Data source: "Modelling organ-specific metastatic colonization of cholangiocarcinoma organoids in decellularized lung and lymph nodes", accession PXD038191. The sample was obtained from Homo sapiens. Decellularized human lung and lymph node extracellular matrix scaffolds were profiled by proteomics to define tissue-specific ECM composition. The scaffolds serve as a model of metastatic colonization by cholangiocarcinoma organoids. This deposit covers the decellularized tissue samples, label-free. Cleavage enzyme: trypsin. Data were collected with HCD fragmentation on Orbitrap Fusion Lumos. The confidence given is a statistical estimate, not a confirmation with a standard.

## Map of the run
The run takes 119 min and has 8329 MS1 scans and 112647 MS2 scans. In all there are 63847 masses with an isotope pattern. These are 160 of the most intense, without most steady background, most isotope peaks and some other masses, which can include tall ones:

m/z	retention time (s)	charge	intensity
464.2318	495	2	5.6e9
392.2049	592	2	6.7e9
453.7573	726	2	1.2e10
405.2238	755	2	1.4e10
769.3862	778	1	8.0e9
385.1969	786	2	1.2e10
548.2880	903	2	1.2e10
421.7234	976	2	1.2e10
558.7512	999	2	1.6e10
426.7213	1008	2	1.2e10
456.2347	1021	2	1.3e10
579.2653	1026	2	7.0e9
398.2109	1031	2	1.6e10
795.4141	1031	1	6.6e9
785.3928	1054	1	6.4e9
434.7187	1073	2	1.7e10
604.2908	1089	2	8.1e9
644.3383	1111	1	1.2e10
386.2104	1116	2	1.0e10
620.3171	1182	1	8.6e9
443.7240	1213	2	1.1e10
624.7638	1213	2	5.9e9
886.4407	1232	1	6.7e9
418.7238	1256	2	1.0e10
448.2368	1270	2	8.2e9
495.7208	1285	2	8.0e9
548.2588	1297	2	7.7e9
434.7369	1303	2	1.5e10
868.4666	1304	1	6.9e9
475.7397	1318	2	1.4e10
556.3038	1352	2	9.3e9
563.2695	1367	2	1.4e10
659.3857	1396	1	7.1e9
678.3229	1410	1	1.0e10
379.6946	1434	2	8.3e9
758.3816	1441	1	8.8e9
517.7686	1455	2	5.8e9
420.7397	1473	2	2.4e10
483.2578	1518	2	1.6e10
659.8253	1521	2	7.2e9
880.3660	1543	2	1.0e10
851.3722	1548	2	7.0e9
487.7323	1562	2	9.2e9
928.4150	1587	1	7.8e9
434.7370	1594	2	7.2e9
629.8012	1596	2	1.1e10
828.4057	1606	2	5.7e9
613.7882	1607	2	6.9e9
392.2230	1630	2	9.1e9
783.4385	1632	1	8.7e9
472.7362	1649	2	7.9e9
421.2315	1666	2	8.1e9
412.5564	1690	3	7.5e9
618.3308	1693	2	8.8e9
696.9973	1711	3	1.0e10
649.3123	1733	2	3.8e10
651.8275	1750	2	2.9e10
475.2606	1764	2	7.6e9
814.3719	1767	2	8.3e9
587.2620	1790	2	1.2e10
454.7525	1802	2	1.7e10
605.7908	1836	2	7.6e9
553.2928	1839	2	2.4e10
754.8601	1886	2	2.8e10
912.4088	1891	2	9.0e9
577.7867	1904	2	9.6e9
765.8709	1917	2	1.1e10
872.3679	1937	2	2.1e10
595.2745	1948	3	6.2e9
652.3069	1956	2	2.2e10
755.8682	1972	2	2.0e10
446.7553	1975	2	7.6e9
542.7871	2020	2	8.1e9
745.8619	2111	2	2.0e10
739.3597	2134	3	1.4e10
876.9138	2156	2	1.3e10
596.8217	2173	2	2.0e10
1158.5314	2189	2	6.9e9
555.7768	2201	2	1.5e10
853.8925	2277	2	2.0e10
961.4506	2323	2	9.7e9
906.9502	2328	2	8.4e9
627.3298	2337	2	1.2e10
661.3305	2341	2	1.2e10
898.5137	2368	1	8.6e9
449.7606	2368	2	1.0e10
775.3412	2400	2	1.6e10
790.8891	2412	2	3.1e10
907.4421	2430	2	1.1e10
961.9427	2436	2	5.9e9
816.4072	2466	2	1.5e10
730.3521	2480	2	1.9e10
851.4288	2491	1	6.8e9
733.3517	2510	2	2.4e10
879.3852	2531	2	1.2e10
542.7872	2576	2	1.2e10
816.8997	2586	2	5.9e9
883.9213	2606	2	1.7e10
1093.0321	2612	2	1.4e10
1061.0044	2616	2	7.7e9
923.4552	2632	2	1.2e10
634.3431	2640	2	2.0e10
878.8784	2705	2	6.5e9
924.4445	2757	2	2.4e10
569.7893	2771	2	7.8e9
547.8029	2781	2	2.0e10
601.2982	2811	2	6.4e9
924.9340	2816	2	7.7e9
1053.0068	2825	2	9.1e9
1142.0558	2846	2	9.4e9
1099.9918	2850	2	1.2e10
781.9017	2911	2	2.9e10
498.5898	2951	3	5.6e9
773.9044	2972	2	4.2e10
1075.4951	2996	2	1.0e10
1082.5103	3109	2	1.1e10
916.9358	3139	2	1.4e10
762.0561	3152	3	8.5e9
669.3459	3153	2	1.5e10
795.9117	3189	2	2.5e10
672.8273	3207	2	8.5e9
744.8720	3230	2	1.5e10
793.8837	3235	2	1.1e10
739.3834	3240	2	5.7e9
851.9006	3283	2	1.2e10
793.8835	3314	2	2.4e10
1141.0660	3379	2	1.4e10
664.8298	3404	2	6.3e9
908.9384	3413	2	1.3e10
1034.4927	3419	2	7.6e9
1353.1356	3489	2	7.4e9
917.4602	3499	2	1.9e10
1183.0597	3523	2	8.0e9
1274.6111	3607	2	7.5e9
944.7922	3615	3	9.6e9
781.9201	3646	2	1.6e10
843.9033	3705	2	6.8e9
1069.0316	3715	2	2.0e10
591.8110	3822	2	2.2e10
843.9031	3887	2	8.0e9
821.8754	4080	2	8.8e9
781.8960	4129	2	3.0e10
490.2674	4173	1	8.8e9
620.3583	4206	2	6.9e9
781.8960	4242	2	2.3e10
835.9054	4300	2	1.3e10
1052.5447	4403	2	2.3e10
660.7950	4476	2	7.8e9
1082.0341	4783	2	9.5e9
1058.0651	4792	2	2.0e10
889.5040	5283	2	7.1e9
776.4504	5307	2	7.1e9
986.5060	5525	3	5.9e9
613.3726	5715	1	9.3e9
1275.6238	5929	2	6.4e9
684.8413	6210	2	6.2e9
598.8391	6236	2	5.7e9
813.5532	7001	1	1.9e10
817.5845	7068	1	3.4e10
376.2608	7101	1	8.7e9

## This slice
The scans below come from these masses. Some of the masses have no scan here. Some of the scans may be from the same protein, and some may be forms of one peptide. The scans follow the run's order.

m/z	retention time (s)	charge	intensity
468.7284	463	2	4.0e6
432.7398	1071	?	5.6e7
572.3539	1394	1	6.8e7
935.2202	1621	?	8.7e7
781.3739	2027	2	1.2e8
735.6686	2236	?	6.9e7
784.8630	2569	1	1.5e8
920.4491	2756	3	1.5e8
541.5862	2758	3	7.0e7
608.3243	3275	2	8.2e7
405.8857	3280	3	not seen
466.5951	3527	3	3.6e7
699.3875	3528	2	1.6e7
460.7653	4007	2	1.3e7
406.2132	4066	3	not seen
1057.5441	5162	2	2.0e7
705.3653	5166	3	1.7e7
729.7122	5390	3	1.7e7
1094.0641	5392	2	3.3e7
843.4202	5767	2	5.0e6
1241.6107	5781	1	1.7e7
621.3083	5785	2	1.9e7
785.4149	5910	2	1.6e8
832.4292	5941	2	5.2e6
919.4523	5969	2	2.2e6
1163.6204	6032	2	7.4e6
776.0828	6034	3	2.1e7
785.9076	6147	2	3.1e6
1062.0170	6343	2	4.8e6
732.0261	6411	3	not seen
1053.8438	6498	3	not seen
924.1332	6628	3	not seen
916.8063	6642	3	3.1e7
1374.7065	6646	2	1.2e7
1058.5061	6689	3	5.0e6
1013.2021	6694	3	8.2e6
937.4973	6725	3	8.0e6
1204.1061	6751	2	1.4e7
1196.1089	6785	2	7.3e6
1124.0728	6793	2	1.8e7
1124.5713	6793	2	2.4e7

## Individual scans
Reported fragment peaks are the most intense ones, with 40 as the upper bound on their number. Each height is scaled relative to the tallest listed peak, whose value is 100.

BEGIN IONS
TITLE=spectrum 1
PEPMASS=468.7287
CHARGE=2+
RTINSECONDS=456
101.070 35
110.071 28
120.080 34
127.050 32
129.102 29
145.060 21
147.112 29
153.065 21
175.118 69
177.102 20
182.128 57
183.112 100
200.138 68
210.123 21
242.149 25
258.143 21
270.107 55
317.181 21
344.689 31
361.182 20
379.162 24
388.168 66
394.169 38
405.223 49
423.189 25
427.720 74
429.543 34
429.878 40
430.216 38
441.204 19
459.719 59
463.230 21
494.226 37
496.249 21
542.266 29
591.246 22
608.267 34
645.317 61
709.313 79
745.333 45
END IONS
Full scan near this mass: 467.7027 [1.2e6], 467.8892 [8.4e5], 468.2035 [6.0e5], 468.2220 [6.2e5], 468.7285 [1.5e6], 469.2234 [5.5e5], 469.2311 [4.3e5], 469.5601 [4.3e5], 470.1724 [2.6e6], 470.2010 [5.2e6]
Top hit: QVTNAM(ox)EK, probability 99%
From: Collagen alpha-6(VI) chain (COL6A6, A6NMZ7)
Explained peaks: 709.313 [y6]; 200.138 [a2]; 645.317 [y6-CH4SO]; 459.719 [parent-H2O^2]; 494.226 [y4]; 101.070 [a1]; 608.267 [y5]; 147.112 [y1]; 129.102 [y1-H2O]; 423.189 [y3]; 591.246 [y5-NH3]; 258.143 [y2-H2O]; 496.249 [b5-H2O]; 210.123 [b2-H2O]

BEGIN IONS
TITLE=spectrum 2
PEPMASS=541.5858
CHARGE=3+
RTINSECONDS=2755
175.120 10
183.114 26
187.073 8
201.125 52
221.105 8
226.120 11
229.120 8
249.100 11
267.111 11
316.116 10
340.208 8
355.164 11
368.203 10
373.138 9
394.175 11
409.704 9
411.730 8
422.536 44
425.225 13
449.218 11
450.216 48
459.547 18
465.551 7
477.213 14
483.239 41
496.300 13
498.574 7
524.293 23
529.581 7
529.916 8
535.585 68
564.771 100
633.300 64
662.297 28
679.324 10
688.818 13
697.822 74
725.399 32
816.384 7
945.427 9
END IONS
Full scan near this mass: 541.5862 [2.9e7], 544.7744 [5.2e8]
Top hit: EVEHYFRPDMGSR, probability 99%
From: Collagen alpha-6(VI) chain (COL6A6, A6NMZ7)
Explained peaks: 564.771 [y9^2]; 697.822 [y11^2]; 535.585 [parent-H2O^3]; 633.300 [y10^2]; 201.125 [a2]; 450.216 [y4]; 422.536 [y10^3]; 483.239 [y8^2]; 662.297 [y6]; 477.213 [b4-H2O]; 688.818 [y11-H2O^2]; 267.111 [int EH]; 394.175 [b6-H2O^2]; 249.100 [int EH-H2O]; 175.120 [y1]; 409.704 [y7^2]; 229.120 [b2]; 465.551 [y11^3]; 498.574 [y12^3]

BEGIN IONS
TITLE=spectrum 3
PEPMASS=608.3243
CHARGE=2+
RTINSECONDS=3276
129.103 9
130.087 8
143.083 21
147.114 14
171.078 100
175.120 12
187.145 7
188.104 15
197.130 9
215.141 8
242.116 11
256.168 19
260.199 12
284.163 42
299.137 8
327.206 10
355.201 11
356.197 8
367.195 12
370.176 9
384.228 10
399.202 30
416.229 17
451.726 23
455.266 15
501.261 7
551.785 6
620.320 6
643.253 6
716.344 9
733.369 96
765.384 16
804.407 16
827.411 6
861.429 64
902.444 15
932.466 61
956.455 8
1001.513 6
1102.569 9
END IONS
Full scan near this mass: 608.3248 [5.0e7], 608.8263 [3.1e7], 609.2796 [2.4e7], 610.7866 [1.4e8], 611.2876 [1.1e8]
Top hit: LTVHNFDELK, probability 99%
From: Collagen alpha-6(VI) chain (COL6A6, A6NMZ7)
Explained peaks: 451.726 [y7^2]; 765.384 [y6]; 902.444 [y7]; 147.114 [y1]; 260.199 [y2]; 129.103 [y1-H2O]; 1102.569 [y9]; 197.130 [b2-H2O]; 956.455 [b8]; 130.087 [y1-NH3]; 215.141 [b2]; 501.261 [y8^2]; 187.145 [a2]; 827.411 [b7]; 1001.513 [y8]; 551.785 [y9^2]

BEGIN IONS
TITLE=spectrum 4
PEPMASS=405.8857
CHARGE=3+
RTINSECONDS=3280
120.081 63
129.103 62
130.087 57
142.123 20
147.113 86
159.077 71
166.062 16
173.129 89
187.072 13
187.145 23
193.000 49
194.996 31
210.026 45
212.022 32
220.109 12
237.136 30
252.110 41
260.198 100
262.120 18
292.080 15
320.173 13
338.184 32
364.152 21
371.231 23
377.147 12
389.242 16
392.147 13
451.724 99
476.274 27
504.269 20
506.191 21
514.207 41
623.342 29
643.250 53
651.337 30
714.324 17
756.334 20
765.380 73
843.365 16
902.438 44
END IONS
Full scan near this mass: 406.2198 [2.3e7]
Same neutral mass as scan 3, in a different charge state and at about the same time. The peaks in common include scan 3's y1, y2, y6, y7 and y7^2.
Top hit: LTVHNFDELK, probability 99%
From: Collagen alpha-6(VI) chain (COL6A6, A6NMZ7)
Explained peaks: 260.198 [y2]; 451.724 [y7^2]; 147.113 [y1]; 765.380 [y6]; 120.081 [imm(F)]; 129.103 [y1-H2O]; 130.087 [y1-NH3]; 902.438 [y7]; 252.110 [int HN]; 514.207 [int HNFD]; 338.184 [int TVH]; 651.337 [y5]; 237.136 [int VH]; 371.231 [y3-H2O]; 187.145 [a2]; 506.191 [int NFDE]; 504.269 [y4]; 262.120 [int NF]; 389.242 [y3]; 320.173 [int TVH-H2O]; 392.147 [int FDE]; 377.147 [int NFD]

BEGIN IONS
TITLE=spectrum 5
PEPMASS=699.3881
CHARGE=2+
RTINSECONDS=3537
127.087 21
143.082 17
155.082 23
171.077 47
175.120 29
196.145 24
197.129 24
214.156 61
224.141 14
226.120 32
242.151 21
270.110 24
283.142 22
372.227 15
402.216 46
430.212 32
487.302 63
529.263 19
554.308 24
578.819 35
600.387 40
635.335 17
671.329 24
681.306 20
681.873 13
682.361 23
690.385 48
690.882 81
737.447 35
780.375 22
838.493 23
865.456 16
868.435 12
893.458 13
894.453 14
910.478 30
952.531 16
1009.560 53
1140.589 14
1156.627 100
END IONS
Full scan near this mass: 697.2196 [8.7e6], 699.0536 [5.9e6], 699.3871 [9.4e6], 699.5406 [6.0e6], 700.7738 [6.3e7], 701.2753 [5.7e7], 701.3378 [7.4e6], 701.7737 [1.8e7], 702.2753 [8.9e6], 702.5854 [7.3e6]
Top hit: QIFGNTHIGAALR, probability 99%
From: Collagen alpha-6(VI) chain (COL6A6, A6NMZ7)
Explained peaks: 1156.627 [y11]; 690.882 [parent-NH3^2]; 487.302 [y5]; 214.156 [a2]; 1009.560 [y10]; 690.385 [parent-H2O^2]; 600.387 [y6]; 578.819 [y11^2]; 737.447 [y7]; 175.120 [y1]; 838.493 [y8]; 242.151 [b2]; 143.082 [int AA]; 952.531 [y9]; 224.141 [b2-H2O]; 894.453 [b8-NH3]

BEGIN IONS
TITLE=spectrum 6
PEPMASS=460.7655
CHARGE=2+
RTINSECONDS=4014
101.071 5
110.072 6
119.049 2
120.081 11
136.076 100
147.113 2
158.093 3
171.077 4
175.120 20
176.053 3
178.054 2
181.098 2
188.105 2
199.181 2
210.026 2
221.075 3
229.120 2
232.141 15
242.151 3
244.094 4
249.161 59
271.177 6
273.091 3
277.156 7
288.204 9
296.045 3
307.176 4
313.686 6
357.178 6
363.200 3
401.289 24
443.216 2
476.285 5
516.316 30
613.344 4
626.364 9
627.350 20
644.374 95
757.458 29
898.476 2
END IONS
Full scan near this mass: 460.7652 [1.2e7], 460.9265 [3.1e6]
Top hit: YLQDILR, probability 99%
From: Collagen alpha-6(VI) chain (COL6A6, A6NMZ7)
Explained peaks: 136.076 [imm(Y)]; 644.374 [y5]; 249.161 [a2]; 516.316 [y4]; 757.458 [y6]; 401.289 [y3]; 175.120 [y1]; 627.350 [y5-NH3]; 288.204 [y2]; 626.364 [y5-H2O]; 277.156 [b2]; 313.686 [y5-H2O^2]; 357.178 [int LQD]; 271.177 [y2-NH3]; 101.071 [imm(Q)]; 244.094 [int QD]; 158.093 [y1-NH3]; 242.151 [int LQ]; 229.120 [int DI]

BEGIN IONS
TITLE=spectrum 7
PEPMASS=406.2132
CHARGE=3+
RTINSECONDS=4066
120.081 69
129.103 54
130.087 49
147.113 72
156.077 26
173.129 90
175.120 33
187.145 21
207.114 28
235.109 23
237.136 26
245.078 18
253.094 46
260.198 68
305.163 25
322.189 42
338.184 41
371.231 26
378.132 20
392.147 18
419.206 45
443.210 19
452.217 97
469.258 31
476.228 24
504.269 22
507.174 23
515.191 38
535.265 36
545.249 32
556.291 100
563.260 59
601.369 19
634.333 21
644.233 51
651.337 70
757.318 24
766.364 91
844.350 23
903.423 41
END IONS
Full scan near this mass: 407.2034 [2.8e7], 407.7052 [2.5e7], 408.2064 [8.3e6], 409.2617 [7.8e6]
Compared with scan 4, this peptide measures about 0.98 Da heavier. The peaks in common include that scan's y1, y2, y4 and y5. Moved by the same mass, divided by the ion's charge: that scan's y6 to 766.364, y7 to 903.423, y7^2 to 452.217.
Top hit: LTVHN(deam)FDELK, probability 99%
From: Collagen alpha-6(VI) chain (COL6A6, A6NMZ7)
Explained peaks: 452.217 [y7^2]; 766.364 [y6]; 147.113 [y1]; 651.337 [y5]; 120.081 [imm(F)]; 260.198 [y2]; 129.103 [y1-H2O]; 130.087 [y1-NH3]; 903.423 [y7]; 338.184 [int TVH]; 515.191 [int HN(deam)FD]; 371.231 [y3-H2O]; 507.174 [int N(deam)FDE]; 504.269 [y4]; 187.145 [a2]; 378.132 [int N(deam)FD]; 443.210 [y7-H2O^2]; 392.147 [int FDE]

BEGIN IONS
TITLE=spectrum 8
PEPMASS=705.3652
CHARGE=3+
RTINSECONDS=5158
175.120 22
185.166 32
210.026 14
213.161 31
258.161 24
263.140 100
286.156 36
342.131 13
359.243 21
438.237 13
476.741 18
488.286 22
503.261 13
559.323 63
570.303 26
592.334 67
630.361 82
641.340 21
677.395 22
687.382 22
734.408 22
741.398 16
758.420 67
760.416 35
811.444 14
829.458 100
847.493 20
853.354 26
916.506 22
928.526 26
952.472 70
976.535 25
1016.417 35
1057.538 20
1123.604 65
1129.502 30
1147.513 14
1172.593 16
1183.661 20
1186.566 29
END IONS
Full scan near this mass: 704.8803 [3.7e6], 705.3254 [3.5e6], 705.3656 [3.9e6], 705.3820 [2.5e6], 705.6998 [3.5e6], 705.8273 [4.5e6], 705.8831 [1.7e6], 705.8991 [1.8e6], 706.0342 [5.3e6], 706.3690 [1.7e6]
Top hit: LVLTDGQSQDEVAQAAEALR, probability 99%
From: Collagen alpha-6(VI) chain (COL6A6, A6NMZ7)
Explained peaks: 829.458 [y8]; 630.361 [y6]; 758.420 [y7]; 559.323 [y5]; 185.166 [a2]; 213.161 [b2]; 1186.566 [b11]; 928.526 [y9]; 488.286 [y4]; 175.120 [y1]; 359.243 [y3]; 741.398 [y7-NH3]; 1172.593 [y11]; 811.444 [y8-H2O]

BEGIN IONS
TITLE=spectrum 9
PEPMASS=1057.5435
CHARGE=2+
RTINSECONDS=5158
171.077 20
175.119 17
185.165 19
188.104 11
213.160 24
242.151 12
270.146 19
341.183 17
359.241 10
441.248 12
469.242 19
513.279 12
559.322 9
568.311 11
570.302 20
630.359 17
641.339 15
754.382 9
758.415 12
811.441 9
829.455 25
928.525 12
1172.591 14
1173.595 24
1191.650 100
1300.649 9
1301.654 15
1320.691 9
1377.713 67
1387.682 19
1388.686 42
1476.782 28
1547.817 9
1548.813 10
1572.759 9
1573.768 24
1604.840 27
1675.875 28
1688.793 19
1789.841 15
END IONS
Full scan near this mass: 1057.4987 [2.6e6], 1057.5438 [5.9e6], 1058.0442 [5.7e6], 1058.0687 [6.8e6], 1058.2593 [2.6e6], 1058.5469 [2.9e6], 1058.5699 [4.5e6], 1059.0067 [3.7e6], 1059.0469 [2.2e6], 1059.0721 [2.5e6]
Same neutral mass as scan 8, at another charge and at about the same time. The peaks in common include scan 8's y1, y3, y5, y6, y7, y8, y9 and y11.
Top hit: LVLTDGQSQDEVAQAAEALR, probability 99%
From: Collagen alpha-6(VI) chain (COL6A6, A6NMZ7)
Explained peaks: 829.455 [y8]; 213.160 [b2]; 185.165 [a2]; 1387.682 [y13]; 175.119 [y1]; 630.359 [y6]; 1301.654 [y12 isotope]; 1172.591 [y11]; 928.525 [y9]; 758.415 [y7]; 359.241 [y3]; 811.441 [y8-H2O]; 1300.649 [y12]; 1572.759 [y15]; 559.322 [y5]

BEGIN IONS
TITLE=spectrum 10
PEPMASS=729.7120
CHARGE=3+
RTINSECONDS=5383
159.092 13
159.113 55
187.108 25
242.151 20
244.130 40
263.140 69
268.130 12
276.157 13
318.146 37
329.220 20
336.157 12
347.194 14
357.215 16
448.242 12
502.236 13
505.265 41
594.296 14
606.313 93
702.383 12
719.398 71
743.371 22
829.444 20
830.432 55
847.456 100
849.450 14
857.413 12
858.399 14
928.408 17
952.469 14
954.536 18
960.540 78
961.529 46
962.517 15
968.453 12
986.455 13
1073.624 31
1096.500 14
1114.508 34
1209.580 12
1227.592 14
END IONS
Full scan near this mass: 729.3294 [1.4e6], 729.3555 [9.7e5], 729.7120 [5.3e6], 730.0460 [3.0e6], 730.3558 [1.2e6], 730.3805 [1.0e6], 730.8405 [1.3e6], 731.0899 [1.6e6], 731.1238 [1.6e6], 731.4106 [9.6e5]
Top hit: SVGIGDVDDQQLIQITGTAEK, probability 99%
From: Collagen alpha-6(VI) chain (COL6A6, A6NMZ7)
Explained peaks: 847.456 [y8]; 606.313 [y6]; 960.540 [y9]; 719.398 [y7]; 159.113 [a2]; 830.432 [y8-NH3]; 505.265 [y5]; 244.130 [b3]; 1114.508 [b11]; 1073.624 [y10]; 187.108 [b2]; 329.220 [a4]; 242.151 [int QL]; 829.444 [y8-H2O]; 357.215 [b4]; 1096.500 [b11-H2O]; 1227.592 [b12]; 347.194 [y3]; 986.455 [b10]; 276.157 [y2]; 448.242 [y4]; 1209.580 [b12-H2O]

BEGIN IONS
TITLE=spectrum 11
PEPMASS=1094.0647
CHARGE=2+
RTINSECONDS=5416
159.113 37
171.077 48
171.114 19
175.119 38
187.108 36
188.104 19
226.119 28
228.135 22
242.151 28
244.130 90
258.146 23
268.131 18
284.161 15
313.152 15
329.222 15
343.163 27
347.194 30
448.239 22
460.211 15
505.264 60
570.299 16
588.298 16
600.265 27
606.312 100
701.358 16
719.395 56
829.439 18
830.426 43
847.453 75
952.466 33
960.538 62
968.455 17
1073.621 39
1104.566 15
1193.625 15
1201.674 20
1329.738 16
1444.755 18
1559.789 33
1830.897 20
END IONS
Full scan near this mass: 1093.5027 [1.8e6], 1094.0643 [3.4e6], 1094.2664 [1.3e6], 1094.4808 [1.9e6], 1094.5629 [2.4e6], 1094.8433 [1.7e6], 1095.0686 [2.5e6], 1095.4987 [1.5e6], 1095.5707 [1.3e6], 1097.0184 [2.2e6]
The same neutral mass as scan 10, in a different charge state. Recurring here: that scan's y3, y4, y5, y6, y7, y8, y9 and y10.
Top hit: SVGIGDVDDQQLIQITGTAEK, probability 99%
From: Collagen alpha-6(VI) chain (COL6A6, A6NMZ7)
Explained peaks: 606.312 [y6]; 244.130 [b3]; 847.453 [y8]; 960.538 [y9]; 505.264 [y5]; 719.395 [y7]; 830.426 [y8-NH3]; 1073.621 [y10]; 159.113 [a2]; 187.108 [b2]; 1559.789 [y14]; 347.194 [y3]; 226.119 [b3-H2O]; 242.151 [int QL]; 343.163 [int GIGD]; 258.146 [y2-H2O]; 228.135 [int GIG]; 448.239 [y4]; 1201.674 [y11]; 1830.897 [y17]; 171.114 [int GI]; 1444.755 [y13]; 829.439 [y8-H2O]; 588.298 [y6-H2O]; 1329.738 [y12]

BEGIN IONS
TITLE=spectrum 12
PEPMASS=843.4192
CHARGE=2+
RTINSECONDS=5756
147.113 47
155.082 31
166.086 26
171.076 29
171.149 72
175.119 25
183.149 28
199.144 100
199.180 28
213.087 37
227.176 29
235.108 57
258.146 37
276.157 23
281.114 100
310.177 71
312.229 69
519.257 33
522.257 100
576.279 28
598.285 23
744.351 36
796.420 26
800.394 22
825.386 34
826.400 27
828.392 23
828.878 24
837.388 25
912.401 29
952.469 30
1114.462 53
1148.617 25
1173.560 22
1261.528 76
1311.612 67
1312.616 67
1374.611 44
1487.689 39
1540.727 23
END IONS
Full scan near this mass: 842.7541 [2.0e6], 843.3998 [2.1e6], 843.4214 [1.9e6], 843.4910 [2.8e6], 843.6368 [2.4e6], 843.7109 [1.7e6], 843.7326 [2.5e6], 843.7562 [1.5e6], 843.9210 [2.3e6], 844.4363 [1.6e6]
Top hit: VVLLFSDGLDDDVEK with a sodium ion in place of a proton (+21.982 Da); the site is not settled, probability 90%
From: Collagen alpha-6(VI) chain (COL6A6, A6NMZ7)
Explained peaks: 199.144 [b2]; 1261.528 [y11]; 171.149 [a2]; 312.229 [b3]; 1312.616 [b12 isotope]; 1311.612 [b12]; 235.108 [int FS]; 1114.462 [y10]; 147.113 [y1]; 1374.611 [y12]; 1487.689 [y13]; 258.146 [y2-H2O]; 744.351 [y13^2]; 227.176 [int LL]; 199.180 [int LL-CO]; 796.420 [b7]; 276.157 [y2]

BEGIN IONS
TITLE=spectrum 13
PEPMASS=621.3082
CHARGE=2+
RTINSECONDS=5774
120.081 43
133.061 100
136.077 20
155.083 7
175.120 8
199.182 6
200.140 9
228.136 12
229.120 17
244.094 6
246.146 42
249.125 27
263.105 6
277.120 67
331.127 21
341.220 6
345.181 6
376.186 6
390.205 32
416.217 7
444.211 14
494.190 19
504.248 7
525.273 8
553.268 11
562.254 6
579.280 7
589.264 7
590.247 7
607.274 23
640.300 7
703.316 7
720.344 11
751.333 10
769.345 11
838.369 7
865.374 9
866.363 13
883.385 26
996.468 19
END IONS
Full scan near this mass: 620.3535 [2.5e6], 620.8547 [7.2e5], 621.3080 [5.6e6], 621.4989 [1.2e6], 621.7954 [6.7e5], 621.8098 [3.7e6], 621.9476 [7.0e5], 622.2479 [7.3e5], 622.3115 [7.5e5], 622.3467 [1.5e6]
Top hit: FEIYSENILN, probability 99%
From: Collagen alpha-6(VI) chain (COL6A6, A6NMZ7)
Explained peaks: 133.061 [y1]; 277.120 [b2]; 120.081 [imm(F)]; 246.146 [y2]; 390.205 [b3]; 249.125 [a2]; 883.385 [b7]; 331.127 [int SEN]; 136.077 [imm(Y)]; 494.190 [int YSEN]; 996.468 [b8]; 229.120 [y2-NH3]; 444.211 [int SENI]; 866.363 [b7-NH3]; 228.136 [y2-H2O]; 553.268 [b4]; 769.345 [b6]; 751.333 [b6-H2O]; 865.374 [b7-H2O]; 525.273 [a4]; 640.300 [b5]; 244.094 [int EN]; 341.220 [y3-H2O]

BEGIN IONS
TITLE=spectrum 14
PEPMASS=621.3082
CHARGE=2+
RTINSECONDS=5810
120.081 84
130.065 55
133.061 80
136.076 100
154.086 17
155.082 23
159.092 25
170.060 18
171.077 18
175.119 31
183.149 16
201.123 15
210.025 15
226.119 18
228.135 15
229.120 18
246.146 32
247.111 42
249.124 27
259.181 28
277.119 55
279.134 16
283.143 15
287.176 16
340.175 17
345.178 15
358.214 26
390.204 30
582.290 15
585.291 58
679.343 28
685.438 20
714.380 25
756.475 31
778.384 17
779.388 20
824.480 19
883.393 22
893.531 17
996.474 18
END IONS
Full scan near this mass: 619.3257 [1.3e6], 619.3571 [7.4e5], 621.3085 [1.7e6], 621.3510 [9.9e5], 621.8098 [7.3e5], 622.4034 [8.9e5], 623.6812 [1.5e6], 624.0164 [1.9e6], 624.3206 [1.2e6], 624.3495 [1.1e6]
Same precursor as scan 13. Shared peaks include scan 13's b2, b3, b7, b8, y1 and y2.
Top hit: FEIYSENILN, probability 99%
From: Collagen alpha-6(VI) chain (COL6A6, A6NMZ7)
Explained peaks: 136.076 [imm(Y)]; 120.081 [imm(F)]; 133.061 [y1]; 585.291 [y5-NH3]; 277.119 [b2]; 246.146 [y2]; 390.204 [b3]; 249.124 [a2]; 883.393 [b7]; 229.120 [y2-NH3]; 996.474 [b8]; 228.135 [y2-H2O]

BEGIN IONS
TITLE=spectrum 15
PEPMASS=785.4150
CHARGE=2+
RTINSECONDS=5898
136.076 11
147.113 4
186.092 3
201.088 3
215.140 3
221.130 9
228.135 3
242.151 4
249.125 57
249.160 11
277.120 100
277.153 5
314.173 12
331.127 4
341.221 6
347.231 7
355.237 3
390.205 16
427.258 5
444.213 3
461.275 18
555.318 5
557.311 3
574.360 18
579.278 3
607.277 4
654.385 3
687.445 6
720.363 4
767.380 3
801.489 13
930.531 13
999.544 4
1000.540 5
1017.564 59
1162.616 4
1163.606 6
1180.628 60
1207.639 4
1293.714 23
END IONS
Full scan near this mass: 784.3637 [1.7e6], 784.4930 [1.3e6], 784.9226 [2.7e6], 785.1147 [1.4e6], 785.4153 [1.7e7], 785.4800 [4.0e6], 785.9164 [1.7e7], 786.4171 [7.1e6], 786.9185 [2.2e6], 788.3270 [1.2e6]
Against scan 13, the neutral mass is about 328.21 Da heavier. Recurring here: that scan's b2 and b3. Shifted by that mass: that scan's y1 to 461.275 (y4 here), y2 to 574.360 (y5 here).
Top hit: FEIYSENILNSLK, probability 99%
From: Collagen alpha-6(VI) chain (COL6A6, A6NMZ7)
Explained peaks: 277.120 [b2]; 1180.628 [y10]; 1017.564 [y9]; 249.125 [a2]; 1293.714 [y11]; 574.360 [y5]; 461.275 [y4]; 390.205 [b3]; 930.531 [y8]; 801.489 [y7]; 136.076 [imm(Y)]; 347.231 [y3]; 1163.606 [y10-NH3]; 687.445 [y6]; 341.221 [int NIL]; 1000.540 [y9-NH3]; 1162.616 [y10-H2O]; 331.127 [int SEN]; 147.113 [y1]; 444.213 [int SENI]; 228.135 [int NI]

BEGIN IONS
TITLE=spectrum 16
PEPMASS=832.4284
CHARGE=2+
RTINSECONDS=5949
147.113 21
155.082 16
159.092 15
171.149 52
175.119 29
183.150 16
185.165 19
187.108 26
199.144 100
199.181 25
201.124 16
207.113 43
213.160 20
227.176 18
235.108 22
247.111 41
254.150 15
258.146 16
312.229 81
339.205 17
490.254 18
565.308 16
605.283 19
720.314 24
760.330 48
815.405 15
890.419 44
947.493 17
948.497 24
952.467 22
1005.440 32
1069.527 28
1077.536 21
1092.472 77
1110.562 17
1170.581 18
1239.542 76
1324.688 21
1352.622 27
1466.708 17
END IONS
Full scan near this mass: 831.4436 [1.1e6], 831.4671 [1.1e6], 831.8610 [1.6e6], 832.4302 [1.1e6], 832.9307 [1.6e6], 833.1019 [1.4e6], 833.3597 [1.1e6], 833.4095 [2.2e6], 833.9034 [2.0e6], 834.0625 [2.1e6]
Against scan 12, this peptide measures about 21.98 Da lighter. The peaks in common include scan 12's b2, b3 and y1. Moved by the same mass: that scan's y10 to 1092.472, y11 to 1239.542, y12 to 1352.622.
Top hit: VVLLFSDGLDDDVEK, probability 99%
From: Collagen alpha-6(VI) chain (COL6A6, A6NMZ7)
Explained peaks: 199.144 [b2]; 312.229 [b3]; 1092.472 [y10]; 1239.542 [y11]; 171.149 [a2]; 890.419 [y8]; 207.113 [int FS-CO]; 1005.440 [y9]; 1352.622 [y12]; 199.181 [int LL-CO]; 720.314 [y6]; 235.108 [int FS]; 147.113 [y1]; 213.160 [int VL]; 185.165 [int VL-CO]; 605.283 [y5]; 227.176 [int LL]; 490.254 [y4]; 258.146 [y2-H2O]

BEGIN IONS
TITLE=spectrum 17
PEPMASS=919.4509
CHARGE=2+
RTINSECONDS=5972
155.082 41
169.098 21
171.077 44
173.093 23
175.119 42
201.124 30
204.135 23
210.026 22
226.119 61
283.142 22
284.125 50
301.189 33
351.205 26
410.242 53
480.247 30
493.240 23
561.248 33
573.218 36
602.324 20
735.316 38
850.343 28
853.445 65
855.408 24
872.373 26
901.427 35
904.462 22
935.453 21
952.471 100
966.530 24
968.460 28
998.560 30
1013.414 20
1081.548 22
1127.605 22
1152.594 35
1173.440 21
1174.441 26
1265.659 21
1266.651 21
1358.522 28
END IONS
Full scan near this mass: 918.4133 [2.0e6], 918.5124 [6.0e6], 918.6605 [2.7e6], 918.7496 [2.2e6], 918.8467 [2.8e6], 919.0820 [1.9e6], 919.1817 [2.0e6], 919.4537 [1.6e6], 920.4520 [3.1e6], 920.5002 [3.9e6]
Top hit: PADSSDLADLPYIEFGK, probability 99%
From: Collagen alpha-6(VI) chain (COL6A6, A6NMZ7)
Explained peaks: 853.445 [y7]; 284.125 [b3]; 573.218 [b6]; 1152.594 [y10]; 480.247 [y4]; 351.205 [y3]; 872.373 [b9]; 966.530 [y8]; 204.135 [y2]; 1081.548 [y9]; 169.098 [b2]

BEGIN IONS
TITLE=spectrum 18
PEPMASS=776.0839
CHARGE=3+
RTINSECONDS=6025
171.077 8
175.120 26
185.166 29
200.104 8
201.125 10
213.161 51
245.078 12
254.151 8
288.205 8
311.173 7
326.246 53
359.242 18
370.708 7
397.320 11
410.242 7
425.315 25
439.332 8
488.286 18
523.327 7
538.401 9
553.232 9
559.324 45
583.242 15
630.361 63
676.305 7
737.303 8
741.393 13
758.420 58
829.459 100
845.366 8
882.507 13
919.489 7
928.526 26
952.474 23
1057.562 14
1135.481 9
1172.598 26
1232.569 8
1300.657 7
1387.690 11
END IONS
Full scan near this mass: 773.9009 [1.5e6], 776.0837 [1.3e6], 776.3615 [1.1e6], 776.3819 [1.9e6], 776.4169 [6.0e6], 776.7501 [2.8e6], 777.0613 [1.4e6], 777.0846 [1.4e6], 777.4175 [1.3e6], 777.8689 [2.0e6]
Against scan 8, the neutral mass is about 212.16 Da heavier. Shared peaks include scan 8's y3, y4, y5, y6, y7, y8, y9 and y11. Shifted by that mass: scan 8's b2 to 425.315 (b4 here).
Top hit: VLLVLTDGQSQDEVAQAAEALR, probability 99%
From: Collagen alpha-6(VI) chain (COL6A6, A6NMZ7)
Explained peaks: 829.459 [y8]; 630.361 [y6]; 758.420 [y7]; 326.246 [b3]; 213.161 [b2]; 559.324 [y5]; 185.166 [a2]; 175.120 [y1]; 928.526 [y9]; 1172.598 [y11]; 425.315 [b4]; 488.286 [y4]; 359.242 [y3]; 1057.562 [y10]; 741.393 [y7-NH3]; 245.078 [int DE]; 397.320 [a4]; 1387.690 [y13]; 538.401 [b5]; 288.205 [y2]; 439.332 [int LLVL]; 200.104 [int AQ]; 1300.657 [y12]; 370.708 [y7-H2O^2]

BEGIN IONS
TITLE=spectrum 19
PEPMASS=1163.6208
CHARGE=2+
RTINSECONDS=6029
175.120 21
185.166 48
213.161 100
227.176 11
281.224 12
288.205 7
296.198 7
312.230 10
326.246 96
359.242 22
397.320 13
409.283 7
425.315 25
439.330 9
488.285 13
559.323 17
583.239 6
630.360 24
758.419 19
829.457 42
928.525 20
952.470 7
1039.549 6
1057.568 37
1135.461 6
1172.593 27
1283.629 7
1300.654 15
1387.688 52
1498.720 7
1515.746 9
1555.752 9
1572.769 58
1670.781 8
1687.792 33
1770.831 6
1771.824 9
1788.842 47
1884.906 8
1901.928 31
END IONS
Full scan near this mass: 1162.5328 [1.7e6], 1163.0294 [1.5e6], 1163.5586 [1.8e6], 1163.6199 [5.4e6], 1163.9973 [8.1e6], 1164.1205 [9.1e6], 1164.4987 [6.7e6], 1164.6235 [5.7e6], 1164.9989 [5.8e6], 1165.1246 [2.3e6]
Same neutral mass as scan 18, in a different charge state and at about the same time. The peaks in common include that scan's y6, y7, y8, y9, y10, y11, y12 and y13.
Top hit: VLLVLTDGQSQDEVAQAAEALR, probability 99%
From: Collagen alpha-6(VI) chain (COL6A6, A6NMZ7)
Explained peaks: 213.161 [b2]; 326.246 [b3]; 1572.769 [y15]; 1387.688 [y13]; 185.166 [a2]; 1788.842 [y17]; 829.457 [y8]; 1057.568 [y10]; 1687.792 [y16]; 1901.928 [y18]; 1172.593 [y11]; 425.315 [b4]; 630.360 [y6]; 359.242 [y3]; 175.120 [y1]; 928.525 [y9]; 758.419 [y7]; 559.323 [y5]; 1300.654 [y12]; 488.285 [y4]; 397.320 [a4]; 227.176 [int LL]; 1515.746 [y14]; 439.330 [int LLVL]; 1555.752 [y15-NH3]; 1771.824 [y17-NH3]; 1884.906 [y18-NH3]; 1670.781 [y16-NH3]; 1283.629 [y12-NH3]; 1498.720 [y14-NH3]; 288.205 [y2]; 1770.831 [y17-H2O]; 1039.549 [y10-H2O]

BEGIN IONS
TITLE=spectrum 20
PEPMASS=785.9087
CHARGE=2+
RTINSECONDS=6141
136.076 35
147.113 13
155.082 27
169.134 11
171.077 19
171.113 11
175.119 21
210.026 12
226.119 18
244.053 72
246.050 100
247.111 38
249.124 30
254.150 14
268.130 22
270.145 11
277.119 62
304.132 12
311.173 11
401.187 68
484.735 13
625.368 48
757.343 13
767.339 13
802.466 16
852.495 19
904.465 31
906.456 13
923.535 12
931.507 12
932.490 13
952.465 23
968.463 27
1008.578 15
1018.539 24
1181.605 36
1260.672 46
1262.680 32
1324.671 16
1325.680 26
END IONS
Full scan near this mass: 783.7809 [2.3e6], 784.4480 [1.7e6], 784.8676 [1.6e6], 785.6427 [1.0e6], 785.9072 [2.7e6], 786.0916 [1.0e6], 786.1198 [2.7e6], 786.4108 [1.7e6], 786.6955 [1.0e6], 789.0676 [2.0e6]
Relative to scan 15, this peptide measures about 0.99 Da heavier. The peaks in common include that scan's b2 and y1. Shifted by that mass: that scan's y7 to 802.466, y8 to 931.507, y9 to 1018.539, y10 to 1181.605.
Top hit: FEIYSEN(deam)ILNSLK, probability 55%; FEIYSENILN(deam)SLK, probability 40%
From: Collagen alpha-6(VI) chain (COL6A6, A6NMZ7)
Explained peaks, assuming the first: 277.119 [b2]; 1181.605 [y10]; 136.076 [imm(Y)]; 249.124 [a2]; 1018.539 [y9]; 802.466 [y7]; 147.113 [y1]; 931.507 [y8]

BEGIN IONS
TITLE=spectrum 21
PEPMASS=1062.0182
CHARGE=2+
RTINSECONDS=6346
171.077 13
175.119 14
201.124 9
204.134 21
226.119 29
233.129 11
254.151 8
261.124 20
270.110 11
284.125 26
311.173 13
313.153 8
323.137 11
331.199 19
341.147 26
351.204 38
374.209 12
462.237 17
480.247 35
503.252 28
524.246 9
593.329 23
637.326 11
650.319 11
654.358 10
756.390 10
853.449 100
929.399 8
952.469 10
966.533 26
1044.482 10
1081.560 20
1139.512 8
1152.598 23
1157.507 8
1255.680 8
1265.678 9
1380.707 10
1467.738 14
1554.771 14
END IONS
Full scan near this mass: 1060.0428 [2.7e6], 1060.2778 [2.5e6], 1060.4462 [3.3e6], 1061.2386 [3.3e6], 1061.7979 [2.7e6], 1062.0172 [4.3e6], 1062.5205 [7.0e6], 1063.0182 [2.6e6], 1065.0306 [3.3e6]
Relative to scan 17, this peptide measures about 285.13 Da heavier. The peaks in common include that scan's y2, y3, y4, y7, y8, y9 and y10. Shifted by that mass: scan 17's b9 to 1157.507 (b12 here).
Top hit: LDGPADSSDLADLPYIEFGK, probability 99%
From: Collagen alpha-6(VI) chain (COL6A6, A6NMZ7)
Explained peaks: 853.449 [y7]; 351.204 [y3]; 480.247 [y4]; 226.119 [int GPA]; 503.252 [int PYIE]; 341.147 [int DGPA]; 284.125 [int PAD]; 966.533 [y8]; 1152.598 [y10]; 593.329 [y5]; 204.134 [y2]; 261.124 [int PY]; 1081.560 [y9]; 462.237 [y4-H2O]; 1467.738 [y13]; 1554.771 [y14]; 374.209 [int LPY]; 233.129 [int PY-CO]; 650.319 [int PYIEF]; 270.110 [int DGP]; 1380.707 [y12]; 756.390 [y6]; 1265.678 [y11]; 201.124 [a2]; 1157.507 [b12]

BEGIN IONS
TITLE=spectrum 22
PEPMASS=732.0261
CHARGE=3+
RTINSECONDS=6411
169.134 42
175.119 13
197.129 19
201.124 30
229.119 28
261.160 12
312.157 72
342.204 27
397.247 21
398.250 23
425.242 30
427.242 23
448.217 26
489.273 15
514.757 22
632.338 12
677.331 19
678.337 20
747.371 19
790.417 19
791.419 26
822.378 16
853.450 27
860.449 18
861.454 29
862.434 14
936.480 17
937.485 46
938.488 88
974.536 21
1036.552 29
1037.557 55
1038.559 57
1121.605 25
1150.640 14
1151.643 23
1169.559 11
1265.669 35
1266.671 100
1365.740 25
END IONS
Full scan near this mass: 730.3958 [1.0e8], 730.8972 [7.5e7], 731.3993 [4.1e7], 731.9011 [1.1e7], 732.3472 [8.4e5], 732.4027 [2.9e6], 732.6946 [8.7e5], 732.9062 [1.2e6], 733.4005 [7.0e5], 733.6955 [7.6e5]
Top hit: ALDGPADSSDLADLPYIEFGK, probability 45%
From: Collagen alpha-6(VI) chain (COL6A6, A6NMZ7), if the peptide is right
Explained peaks: 1265.669 [y11]; 853.450 [y7]

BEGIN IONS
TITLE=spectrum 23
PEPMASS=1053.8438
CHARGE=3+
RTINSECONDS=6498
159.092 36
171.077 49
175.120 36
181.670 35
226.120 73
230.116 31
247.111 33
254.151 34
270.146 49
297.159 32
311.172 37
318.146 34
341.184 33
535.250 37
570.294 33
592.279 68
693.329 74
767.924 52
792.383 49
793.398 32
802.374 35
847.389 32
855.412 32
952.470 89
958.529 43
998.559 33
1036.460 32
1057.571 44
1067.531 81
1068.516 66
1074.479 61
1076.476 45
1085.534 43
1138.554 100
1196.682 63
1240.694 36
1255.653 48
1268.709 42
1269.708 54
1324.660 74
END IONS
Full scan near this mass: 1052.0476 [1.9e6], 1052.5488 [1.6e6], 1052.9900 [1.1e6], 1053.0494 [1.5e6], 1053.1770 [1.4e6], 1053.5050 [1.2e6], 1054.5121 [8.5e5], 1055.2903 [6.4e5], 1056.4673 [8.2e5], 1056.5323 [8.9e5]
Top hit: AISSLN(deam)GVSC(cam)EVGTETQVSVAFQVTNAMEK as its M+2 isotope, probability 55%
From: Collagen alpha-6(VI) chain (COL6A6, A6NMZ7), if the peptide is right
Explained peaks: 1138.554 [y10]; 1067.531 [y9]; 1324.660 [y12]; 693.329 [y6]; 592.279 [y5]; 792.383 [y7]; 254.151 [b3-H2O]; 341.184 [b4-H2O]

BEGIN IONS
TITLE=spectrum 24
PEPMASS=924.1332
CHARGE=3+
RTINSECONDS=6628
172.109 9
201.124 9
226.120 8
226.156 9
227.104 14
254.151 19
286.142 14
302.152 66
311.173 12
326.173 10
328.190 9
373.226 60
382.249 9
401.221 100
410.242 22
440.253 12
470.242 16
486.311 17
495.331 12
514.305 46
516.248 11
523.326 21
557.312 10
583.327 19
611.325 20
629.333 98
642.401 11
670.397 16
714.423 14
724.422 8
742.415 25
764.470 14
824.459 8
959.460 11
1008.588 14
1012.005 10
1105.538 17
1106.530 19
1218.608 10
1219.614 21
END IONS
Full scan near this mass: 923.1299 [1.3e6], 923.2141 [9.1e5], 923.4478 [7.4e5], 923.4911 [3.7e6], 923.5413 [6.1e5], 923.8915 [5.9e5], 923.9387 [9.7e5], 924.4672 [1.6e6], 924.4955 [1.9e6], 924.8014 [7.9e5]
Top hit: unknown

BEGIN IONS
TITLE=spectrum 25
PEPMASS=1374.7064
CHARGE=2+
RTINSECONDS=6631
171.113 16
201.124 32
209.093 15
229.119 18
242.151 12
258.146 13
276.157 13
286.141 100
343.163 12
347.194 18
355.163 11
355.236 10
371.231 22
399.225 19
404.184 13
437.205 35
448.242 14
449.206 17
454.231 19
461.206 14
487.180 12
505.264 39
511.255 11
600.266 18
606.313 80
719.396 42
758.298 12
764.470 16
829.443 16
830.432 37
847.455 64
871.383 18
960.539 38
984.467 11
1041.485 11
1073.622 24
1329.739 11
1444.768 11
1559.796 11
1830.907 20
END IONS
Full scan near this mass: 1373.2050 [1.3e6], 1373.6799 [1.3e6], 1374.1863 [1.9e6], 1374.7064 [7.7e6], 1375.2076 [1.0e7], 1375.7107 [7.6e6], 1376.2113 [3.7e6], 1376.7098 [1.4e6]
Against scan 11, this peptide measures about 561.28 Da heavier. The peaks in common include that scan's y7, y8, y9, y10, y12, y13, y14 and y17.
Top hit: GIDIYSVGIGDVDDQQLIQITGTAEK, probability 99%
From: Collagen alpha-6(VI) chain (COL6A6, A6NMZ7)
Explained peaks: 286.141 [b3]; 606.313 [y6]; 847.455 [y8]; 719.396 [y7]; 505.264 [y5]; 960.539 [y9]; 830.432 [y8-NH3]; 201.124 [int ID-CO]; 1073.622 [y10]; 371.231 [a4]; 1830.907 [y17]; 399.225 [b4]; 229.119 [int ID]; 347.194 [y3]; 171.113 [b2]; 829.443 [y8-H2O]; 448.242 [y4]; 258.146 [a3]; 276.157 [y2]; 343.163 [int GIGD]; 487.180 [int DDQQ]; 242.151 [int QL]; 1444.768 [y13]; 1559.796 [y14]; 1329.739 [y12]; 355.236 [int QLI]

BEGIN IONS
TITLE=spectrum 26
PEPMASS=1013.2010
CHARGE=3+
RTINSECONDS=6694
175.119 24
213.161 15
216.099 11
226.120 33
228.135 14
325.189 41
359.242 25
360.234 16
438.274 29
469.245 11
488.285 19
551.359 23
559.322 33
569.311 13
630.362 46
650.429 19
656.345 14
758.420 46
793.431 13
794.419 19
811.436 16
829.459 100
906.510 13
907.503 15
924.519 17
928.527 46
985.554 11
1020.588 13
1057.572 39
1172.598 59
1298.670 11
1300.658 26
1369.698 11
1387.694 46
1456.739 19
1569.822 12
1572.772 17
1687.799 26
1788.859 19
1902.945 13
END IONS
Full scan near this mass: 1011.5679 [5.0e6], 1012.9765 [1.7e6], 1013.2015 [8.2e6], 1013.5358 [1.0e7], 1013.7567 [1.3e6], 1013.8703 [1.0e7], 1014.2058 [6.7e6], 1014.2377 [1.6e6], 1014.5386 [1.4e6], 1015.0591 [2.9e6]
Relative to scan 18, this peptide measures about 711.35 Da heavier. The peaks in common include scan 18's y6, y7, y8, y9, y10, y11, y12 and y13. Shifted by that mass: scan 18's b2 to 924.519 (b9 here).
Top hit: INTGTPQVLLVLTDGQSQDEVAQAAEALR, probability 99%
From: Collagen alpha-6(VI) chain (COL6A6, A6NMZ7)
Explained peaks: 829.459 [y8]; 1172.598 [y11]; 1387.694 [y13]; 758.420 [y7]; 630.362 [y6]; 928.527 [y9]; 325.189 [int PQV]; 1057.572 [y10]; 226.120 [int PQ]; 559.322 [y5]; 438.274 [int PQVL]; 1687.799 [y16]; 1300.658 [y12]; 359.242 [y3]; 175.119 [y1]; 551.359 [int PQVLL]; 488.285 [y4]; 1788.859 [y17]; 650.429 [int PQVLLV]; 1572.772 [y15]; 924.519 [b9]; 811.436 [b8]; 907.503 [b9-NH3]; 213.161 [int VL]; 228.135 [b2]; 793.431 [b8-H2O]; 1020.588 [b10-NH3]; 906.510 [b9-H2O]; 469.245 [b5-H2O]; 216.099 [int NT]

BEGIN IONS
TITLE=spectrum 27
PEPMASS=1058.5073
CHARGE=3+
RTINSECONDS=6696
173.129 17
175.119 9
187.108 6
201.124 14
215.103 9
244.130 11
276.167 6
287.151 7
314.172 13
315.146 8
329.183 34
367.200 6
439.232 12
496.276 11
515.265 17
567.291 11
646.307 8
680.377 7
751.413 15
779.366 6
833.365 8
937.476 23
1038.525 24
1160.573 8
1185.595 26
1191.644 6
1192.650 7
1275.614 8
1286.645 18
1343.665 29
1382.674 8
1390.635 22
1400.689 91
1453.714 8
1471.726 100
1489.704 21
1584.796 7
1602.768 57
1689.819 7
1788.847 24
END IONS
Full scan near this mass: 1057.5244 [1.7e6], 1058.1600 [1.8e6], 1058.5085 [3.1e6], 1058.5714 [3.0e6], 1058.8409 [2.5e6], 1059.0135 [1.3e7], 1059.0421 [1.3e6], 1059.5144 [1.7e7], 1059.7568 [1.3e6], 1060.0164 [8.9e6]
Top hit: unknown

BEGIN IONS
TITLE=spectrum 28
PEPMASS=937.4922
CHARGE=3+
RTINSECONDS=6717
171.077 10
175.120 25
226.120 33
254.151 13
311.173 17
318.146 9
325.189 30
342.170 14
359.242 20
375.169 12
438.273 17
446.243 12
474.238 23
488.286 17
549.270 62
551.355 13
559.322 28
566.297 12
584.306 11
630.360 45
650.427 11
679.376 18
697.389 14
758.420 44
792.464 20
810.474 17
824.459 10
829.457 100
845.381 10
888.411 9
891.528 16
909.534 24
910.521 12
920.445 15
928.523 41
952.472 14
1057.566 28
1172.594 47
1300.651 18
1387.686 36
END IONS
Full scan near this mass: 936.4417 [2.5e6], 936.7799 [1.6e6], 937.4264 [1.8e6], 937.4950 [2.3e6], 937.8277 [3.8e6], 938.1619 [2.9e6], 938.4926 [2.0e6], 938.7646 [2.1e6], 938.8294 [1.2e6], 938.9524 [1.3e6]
Compared with scan 26, the neutral mass is about 227.13 Da lighter. Shared peaks include that scan's y6, y7, y8, y9, y10, y11, y12 and y13. Shifted by that mass: scan 26's b8 to 584.306 (b6 here), b9 to 697.389 (b7 here).
Top hit: TGTPQVLLVLTDGQSQDEVAQAAEALR, probability 99%
From: Collagen alpha-6(VI) chain (COL6A6, A6NMZ7)
Explained peaks: 829.457 [y8]; 1172.594 [y11]; 630.360 [y6]; 758.420 [y7]; 928.523 [y9]; 1387.686 [y13]; 226.120 [int PQ]; 325.189 [int PQV]; 559.322 [y5]; 1057.566 [y10]; 175.120 [y1]; 909.534 [b9]; 792.464 [b8-H2O]; 359.242 [y3]; 1300.651 [y12]; 679.376 [b7-H2O]; 488.286 [y4]; 438.273 [int PQVL]; 810.474 [b8]; 891.528 [b9-H2O]; 697.389 [b7]; 551.355 [int PQVLL]; 566.297 [b6-H2O]; 910.521 [y9-H2O]; 584.306 [b6]; 650.427 [int PQVLLV]

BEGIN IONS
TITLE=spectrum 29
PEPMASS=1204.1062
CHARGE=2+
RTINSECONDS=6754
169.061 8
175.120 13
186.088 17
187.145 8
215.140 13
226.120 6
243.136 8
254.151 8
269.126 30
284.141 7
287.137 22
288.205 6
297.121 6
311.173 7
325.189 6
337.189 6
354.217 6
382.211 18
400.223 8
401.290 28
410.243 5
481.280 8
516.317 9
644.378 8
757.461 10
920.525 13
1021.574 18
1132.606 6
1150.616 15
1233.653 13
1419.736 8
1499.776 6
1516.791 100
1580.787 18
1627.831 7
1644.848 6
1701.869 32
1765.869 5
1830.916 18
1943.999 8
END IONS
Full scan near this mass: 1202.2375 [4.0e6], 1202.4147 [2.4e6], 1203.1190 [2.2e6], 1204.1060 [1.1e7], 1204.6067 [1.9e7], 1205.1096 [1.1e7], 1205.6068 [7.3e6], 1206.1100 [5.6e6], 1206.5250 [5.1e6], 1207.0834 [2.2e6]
Relative to scan 6, this peptide measures about 1486.68 Da heavier. The peaks in common include that scan's y1, y2, y3, y4, y5 and y6.
Top hit: GQTLLEGQPWM(ox)ETYLQDILR, probability 98%
From: Collagen alpha-6(VI) chain (COL6A6, A6NMZ7)
Explained peaks: 1516.791 [y12-CH4SO]; 1701.869 [y14-CH4SO]; 269.126 [b3-H2O]; 401.290 [y3]; 287.137 [b3]; 1580.787 [y12]; 1830.916 [y15-CH4SO]; 382.211 [b4-H2O]; 1021.574 [y8]; 186.088 [b2]; 1150.616 [y9]; 920.525 [y7]; 175.120 [y1]; 1233.653 [y10-CH4SO]; 215.140 [int TL]; 757.461 [y6]; 516.317 [y4]; 644.378 [y5]; 1943.999 [y16-CH4SO]; 1419.736 [y11-CH4SO]; 400.223 [b4]; 169.061 [b2-NH3]; 243.136 [int LE]; 187.145 [int TL-CO]; 284.141 [int PW]; 1132.606 [y9-H2O]; 226.120 [int QP]; 288.205 [y2]; 1644.848 [y13-CH4SO]; 1765.869 [y14]

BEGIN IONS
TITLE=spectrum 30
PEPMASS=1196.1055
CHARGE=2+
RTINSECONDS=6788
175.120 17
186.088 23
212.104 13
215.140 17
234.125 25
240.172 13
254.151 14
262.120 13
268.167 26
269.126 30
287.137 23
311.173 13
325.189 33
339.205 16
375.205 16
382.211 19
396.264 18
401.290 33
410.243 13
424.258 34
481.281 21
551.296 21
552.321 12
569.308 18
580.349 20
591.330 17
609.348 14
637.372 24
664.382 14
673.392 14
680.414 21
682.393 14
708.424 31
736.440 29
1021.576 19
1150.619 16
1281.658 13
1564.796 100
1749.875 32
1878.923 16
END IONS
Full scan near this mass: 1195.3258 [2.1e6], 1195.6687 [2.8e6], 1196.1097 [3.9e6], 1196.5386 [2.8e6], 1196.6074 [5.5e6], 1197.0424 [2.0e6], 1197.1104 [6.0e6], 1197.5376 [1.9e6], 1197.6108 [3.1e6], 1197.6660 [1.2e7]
Relative to scan 29, this peptide measures about 16.00 Da lighter. Shared peaks include that scan's b2, b3, y1, y3, y8 and y9. Shifted by that mass: that scan's y12 to 1564.796, y14 to 1749.875.
Top hit: GQTLLEGQPWMETYLQDILR, probability 99%
From: Collagen alpha-6(VI) chain (COL6A6, A6NMZ7)
Explained peaks: 1564.796 [y12]; 401.290 [y3]; 1749.875 [y14]; 269.126 [b3-H2O]; 186.088 [b2]; 287.137 [b3]; 382.211 [b4-H2O]; 1021.576 [y8]; 175.120 [y1]; 1878.923 [y15]; 1150.619 [y9]; 1281.658 [y10]

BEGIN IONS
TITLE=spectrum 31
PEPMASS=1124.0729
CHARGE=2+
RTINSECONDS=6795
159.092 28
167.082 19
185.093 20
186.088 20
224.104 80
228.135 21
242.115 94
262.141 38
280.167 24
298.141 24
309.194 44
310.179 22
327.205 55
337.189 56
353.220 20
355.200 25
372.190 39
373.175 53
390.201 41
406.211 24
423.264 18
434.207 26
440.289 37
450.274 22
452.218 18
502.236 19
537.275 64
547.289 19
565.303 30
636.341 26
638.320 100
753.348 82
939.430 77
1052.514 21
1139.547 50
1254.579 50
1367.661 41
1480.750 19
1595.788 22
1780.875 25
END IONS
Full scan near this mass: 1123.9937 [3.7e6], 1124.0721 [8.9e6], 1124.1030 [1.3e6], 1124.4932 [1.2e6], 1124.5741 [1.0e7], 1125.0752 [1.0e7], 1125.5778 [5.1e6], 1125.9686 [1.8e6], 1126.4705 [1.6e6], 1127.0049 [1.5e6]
Top hit: GPSLLNANLLDSLWDTFQN(deam)K, probability 98%
From: Collagen alpha-6(VI) chain (COL6A6, A6NMZ7)
Explained peaks: 638.320 [y5]; 242.115 [b3]; 753.348 [y6]; 224.104 [b3-H2O]; 939.430 [y7]; 537.275 [y4]; 337.189 [b4-H2O]; 327.205 [a4]; 373.175 [y3-NH3]; 1139.547 [y9]; 1254.579 [y10]; 390.201 [y3]; 1367.661 [y11]; 372.190 [y3-H2O]; 262.141 [y2]; 565.303 [b6-NH3]; 159.092 [imm(W)]; 636.341 [b7-NH3]; 355.200 [b4]; 450.274 [b5-H2O]; 228.135 [int LN]; 1052.514 [y8]; 185.093 [int PS]; 186.088 [int NA]; 1480.750 [y12]; 167.082 [int PS-H2O]; 502.236 [int DSLW]

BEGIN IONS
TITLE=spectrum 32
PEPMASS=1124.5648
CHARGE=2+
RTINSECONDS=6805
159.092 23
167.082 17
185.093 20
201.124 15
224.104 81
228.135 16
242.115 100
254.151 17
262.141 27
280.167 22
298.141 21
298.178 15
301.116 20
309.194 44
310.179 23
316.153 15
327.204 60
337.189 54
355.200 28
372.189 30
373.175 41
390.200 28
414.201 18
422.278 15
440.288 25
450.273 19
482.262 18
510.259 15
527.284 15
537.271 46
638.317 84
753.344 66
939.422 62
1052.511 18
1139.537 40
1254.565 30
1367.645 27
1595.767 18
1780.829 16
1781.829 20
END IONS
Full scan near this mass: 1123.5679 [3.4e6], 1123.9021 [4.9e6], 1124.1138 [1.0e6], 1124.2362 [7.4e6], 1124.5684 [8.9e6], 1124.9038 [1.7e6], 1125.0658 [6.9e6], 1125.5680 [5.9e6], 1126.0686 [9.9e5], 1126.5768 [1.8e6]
Against scan 31, this peptide measures about 0.98 Da heavier. Recurring here: scan 31's y4, y5, y6, y7, y8, y9, y10 and y11.
Top hit: GPSLLNAN(deam)LLDSLWDTFQN(deam)K, probability 95%
From: Collagen alpha-6(VI) chain (COL6A6, A6NMZ7)
Explained peaks: 242.115 [b3]; 638.317 [y5]; 224.104 [b3-H2O]; 753.344 [y6]; 939.422 [y7]; 327.204 [a4]; 337.189 [b4-H2O]; 537.271 [y4]; 373.175 [y3-NH3]; 1139.537 [y9]; 1254.565 [y10]; 372.189 [y3-H2O]; 390.200 [y3]; 355.200 [b4]; 262.141 [y2]; 1367.645 [y11]; 159.092 [imm(W)]; 280.167 [int PSL-H2O]; 298.141 [int LDS-H2O]; 301.116 [int NAN(deam)]; 1781.829 [y15 isotope]; 185.093 [int PS]; 450.273 [b5-H2O]; 414.201 [int LNAN(deam)]; 1595.767 [y13]; 1052.511 [y8]; 167.082 [int PS-H2O]; 1780.829 [y15]; 228.135 [int LN]; 201.124 [int SL]; 298.178 [int PSL]; 316.153 [int LDS]

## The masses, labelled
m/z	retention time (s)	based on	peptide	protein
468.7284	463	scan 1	QVTNAM(ox)EK	COL6A6
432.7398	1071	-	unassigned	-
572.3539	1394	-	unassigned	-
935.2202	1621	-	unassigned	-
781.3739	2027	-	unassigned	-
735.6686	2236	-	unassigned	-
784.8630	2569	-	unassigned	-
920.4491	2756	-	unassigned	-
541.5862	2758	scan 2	EVEHYFRPDMGSR	COL6A6
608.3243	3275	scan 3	LTVHNFDELK	COL6A6
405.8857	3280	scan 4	LTVHNFDELK	COL6A6
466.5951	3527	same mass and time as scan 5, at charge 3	QIFGNTHIGAALR	COL6A6
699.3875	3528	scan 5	QIFGNTHIGAALR	COL6A6
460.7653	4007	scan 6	YLQDILR	COL6A6
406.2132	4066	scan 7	LTVHN(deam)FDELK	COL6A6
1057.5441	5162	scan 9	LVLTDGQSQDEVAQAAEALR	COL6A6
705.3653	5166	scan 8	LVLTDGQSQDEVAQAAEALR	COL6A6
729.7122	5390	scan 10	SVGIGDVDDQQLIQITGTAEK	COL6A6
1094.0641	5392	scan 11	SVGIGDVDDQQLIQITGTAEK	COL6A6
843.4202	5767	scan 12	VVLLFSDGLDDDVEK and a sodium ion in place of a proton (+21.982 Da), position not fixed by the fragments	COL6A6
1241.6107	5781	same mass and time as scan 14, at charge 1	FEIYSENILN	COL6A6
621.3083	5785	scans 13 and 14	FEIYSENILN	COL6A6
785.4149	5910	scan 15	FEIYSENILNSLK	COL6A6
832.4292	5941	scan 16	VVLLFSDGLDDDVEK	COL6A6
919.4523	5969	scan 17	PADSSDLADLPYIEFGK	COL6A6
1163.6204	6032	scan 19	VLLVLTDGQSQDEVAQAAEALR	COL6A6
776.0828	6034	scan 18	VLLVLTDGQSQDEVAQAAEALR	COL6A6
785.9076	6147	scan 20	FEIYSEN(deam)ILNSLK (site uncertain)	COL6A6
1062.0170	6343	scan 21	LDGPADSSDLADLPYIEFGK	COL6A6
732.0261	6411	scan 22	ALDGPADSSDLADLPYIEFGK (only a guess)	COL6A6, if the peptide is right
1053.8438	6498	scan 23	AISSLN(deam)GVSC(cam)EVGTETQVSVAFQVTNAMEK as its M+2 isotope (uncertain)	COL6A6, if the peptide is right
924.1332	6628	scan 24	unassigned	-
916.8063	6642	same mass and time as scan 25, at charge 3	GIDIYSVGIGDVDDQQLIQITGTAEK	COL6A6
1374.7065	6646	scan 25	GIDIYSVGIGDVDDQQLIQITGTAEK	COL6A6
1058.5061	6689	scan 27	unassigned	-
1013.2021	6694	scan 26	INTGTPQVLLVLTDGQSQDEVAQAAEALR	COL6A6
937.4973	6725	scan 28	TGTPQVLLVLTDGQSQDEVAQAAEALR	COL6A6
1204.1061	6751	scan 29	GQTLLEGQPWM(ox)ETYLQDILR	COL6A6
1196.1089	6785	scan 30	GQTLLEGQPWMETYLQDILR	COL6A6
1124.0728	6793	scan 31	GPSLLNANLLDSLWDTFQN(deam)K	COL6A6
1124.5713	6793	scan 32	GPSLLNAN(deam)LLDSLWDTFQN(deam)K	COL6A6

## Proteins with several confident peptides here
- Scans 1, 2, 3, 4, 5, 6, 7, 8, 9, 10, 11, 12, 13, 14, 15, 16, 17, 18, 19, 20, 21, 25, 26, 28, 29, 30, 31 and 32: 18 peptides of Collagen alpha-6(VI) chain (COL6A6, A6NMZ7). These scans cover residues 1072-1126, 1129-1154, 1156-1165, 1200-1219, 1242-1249, 1254-1266, 1272-1291, 1298-1312 and 1333-1352 of its 2263 residues. Scans 22 and 23 may belong here too.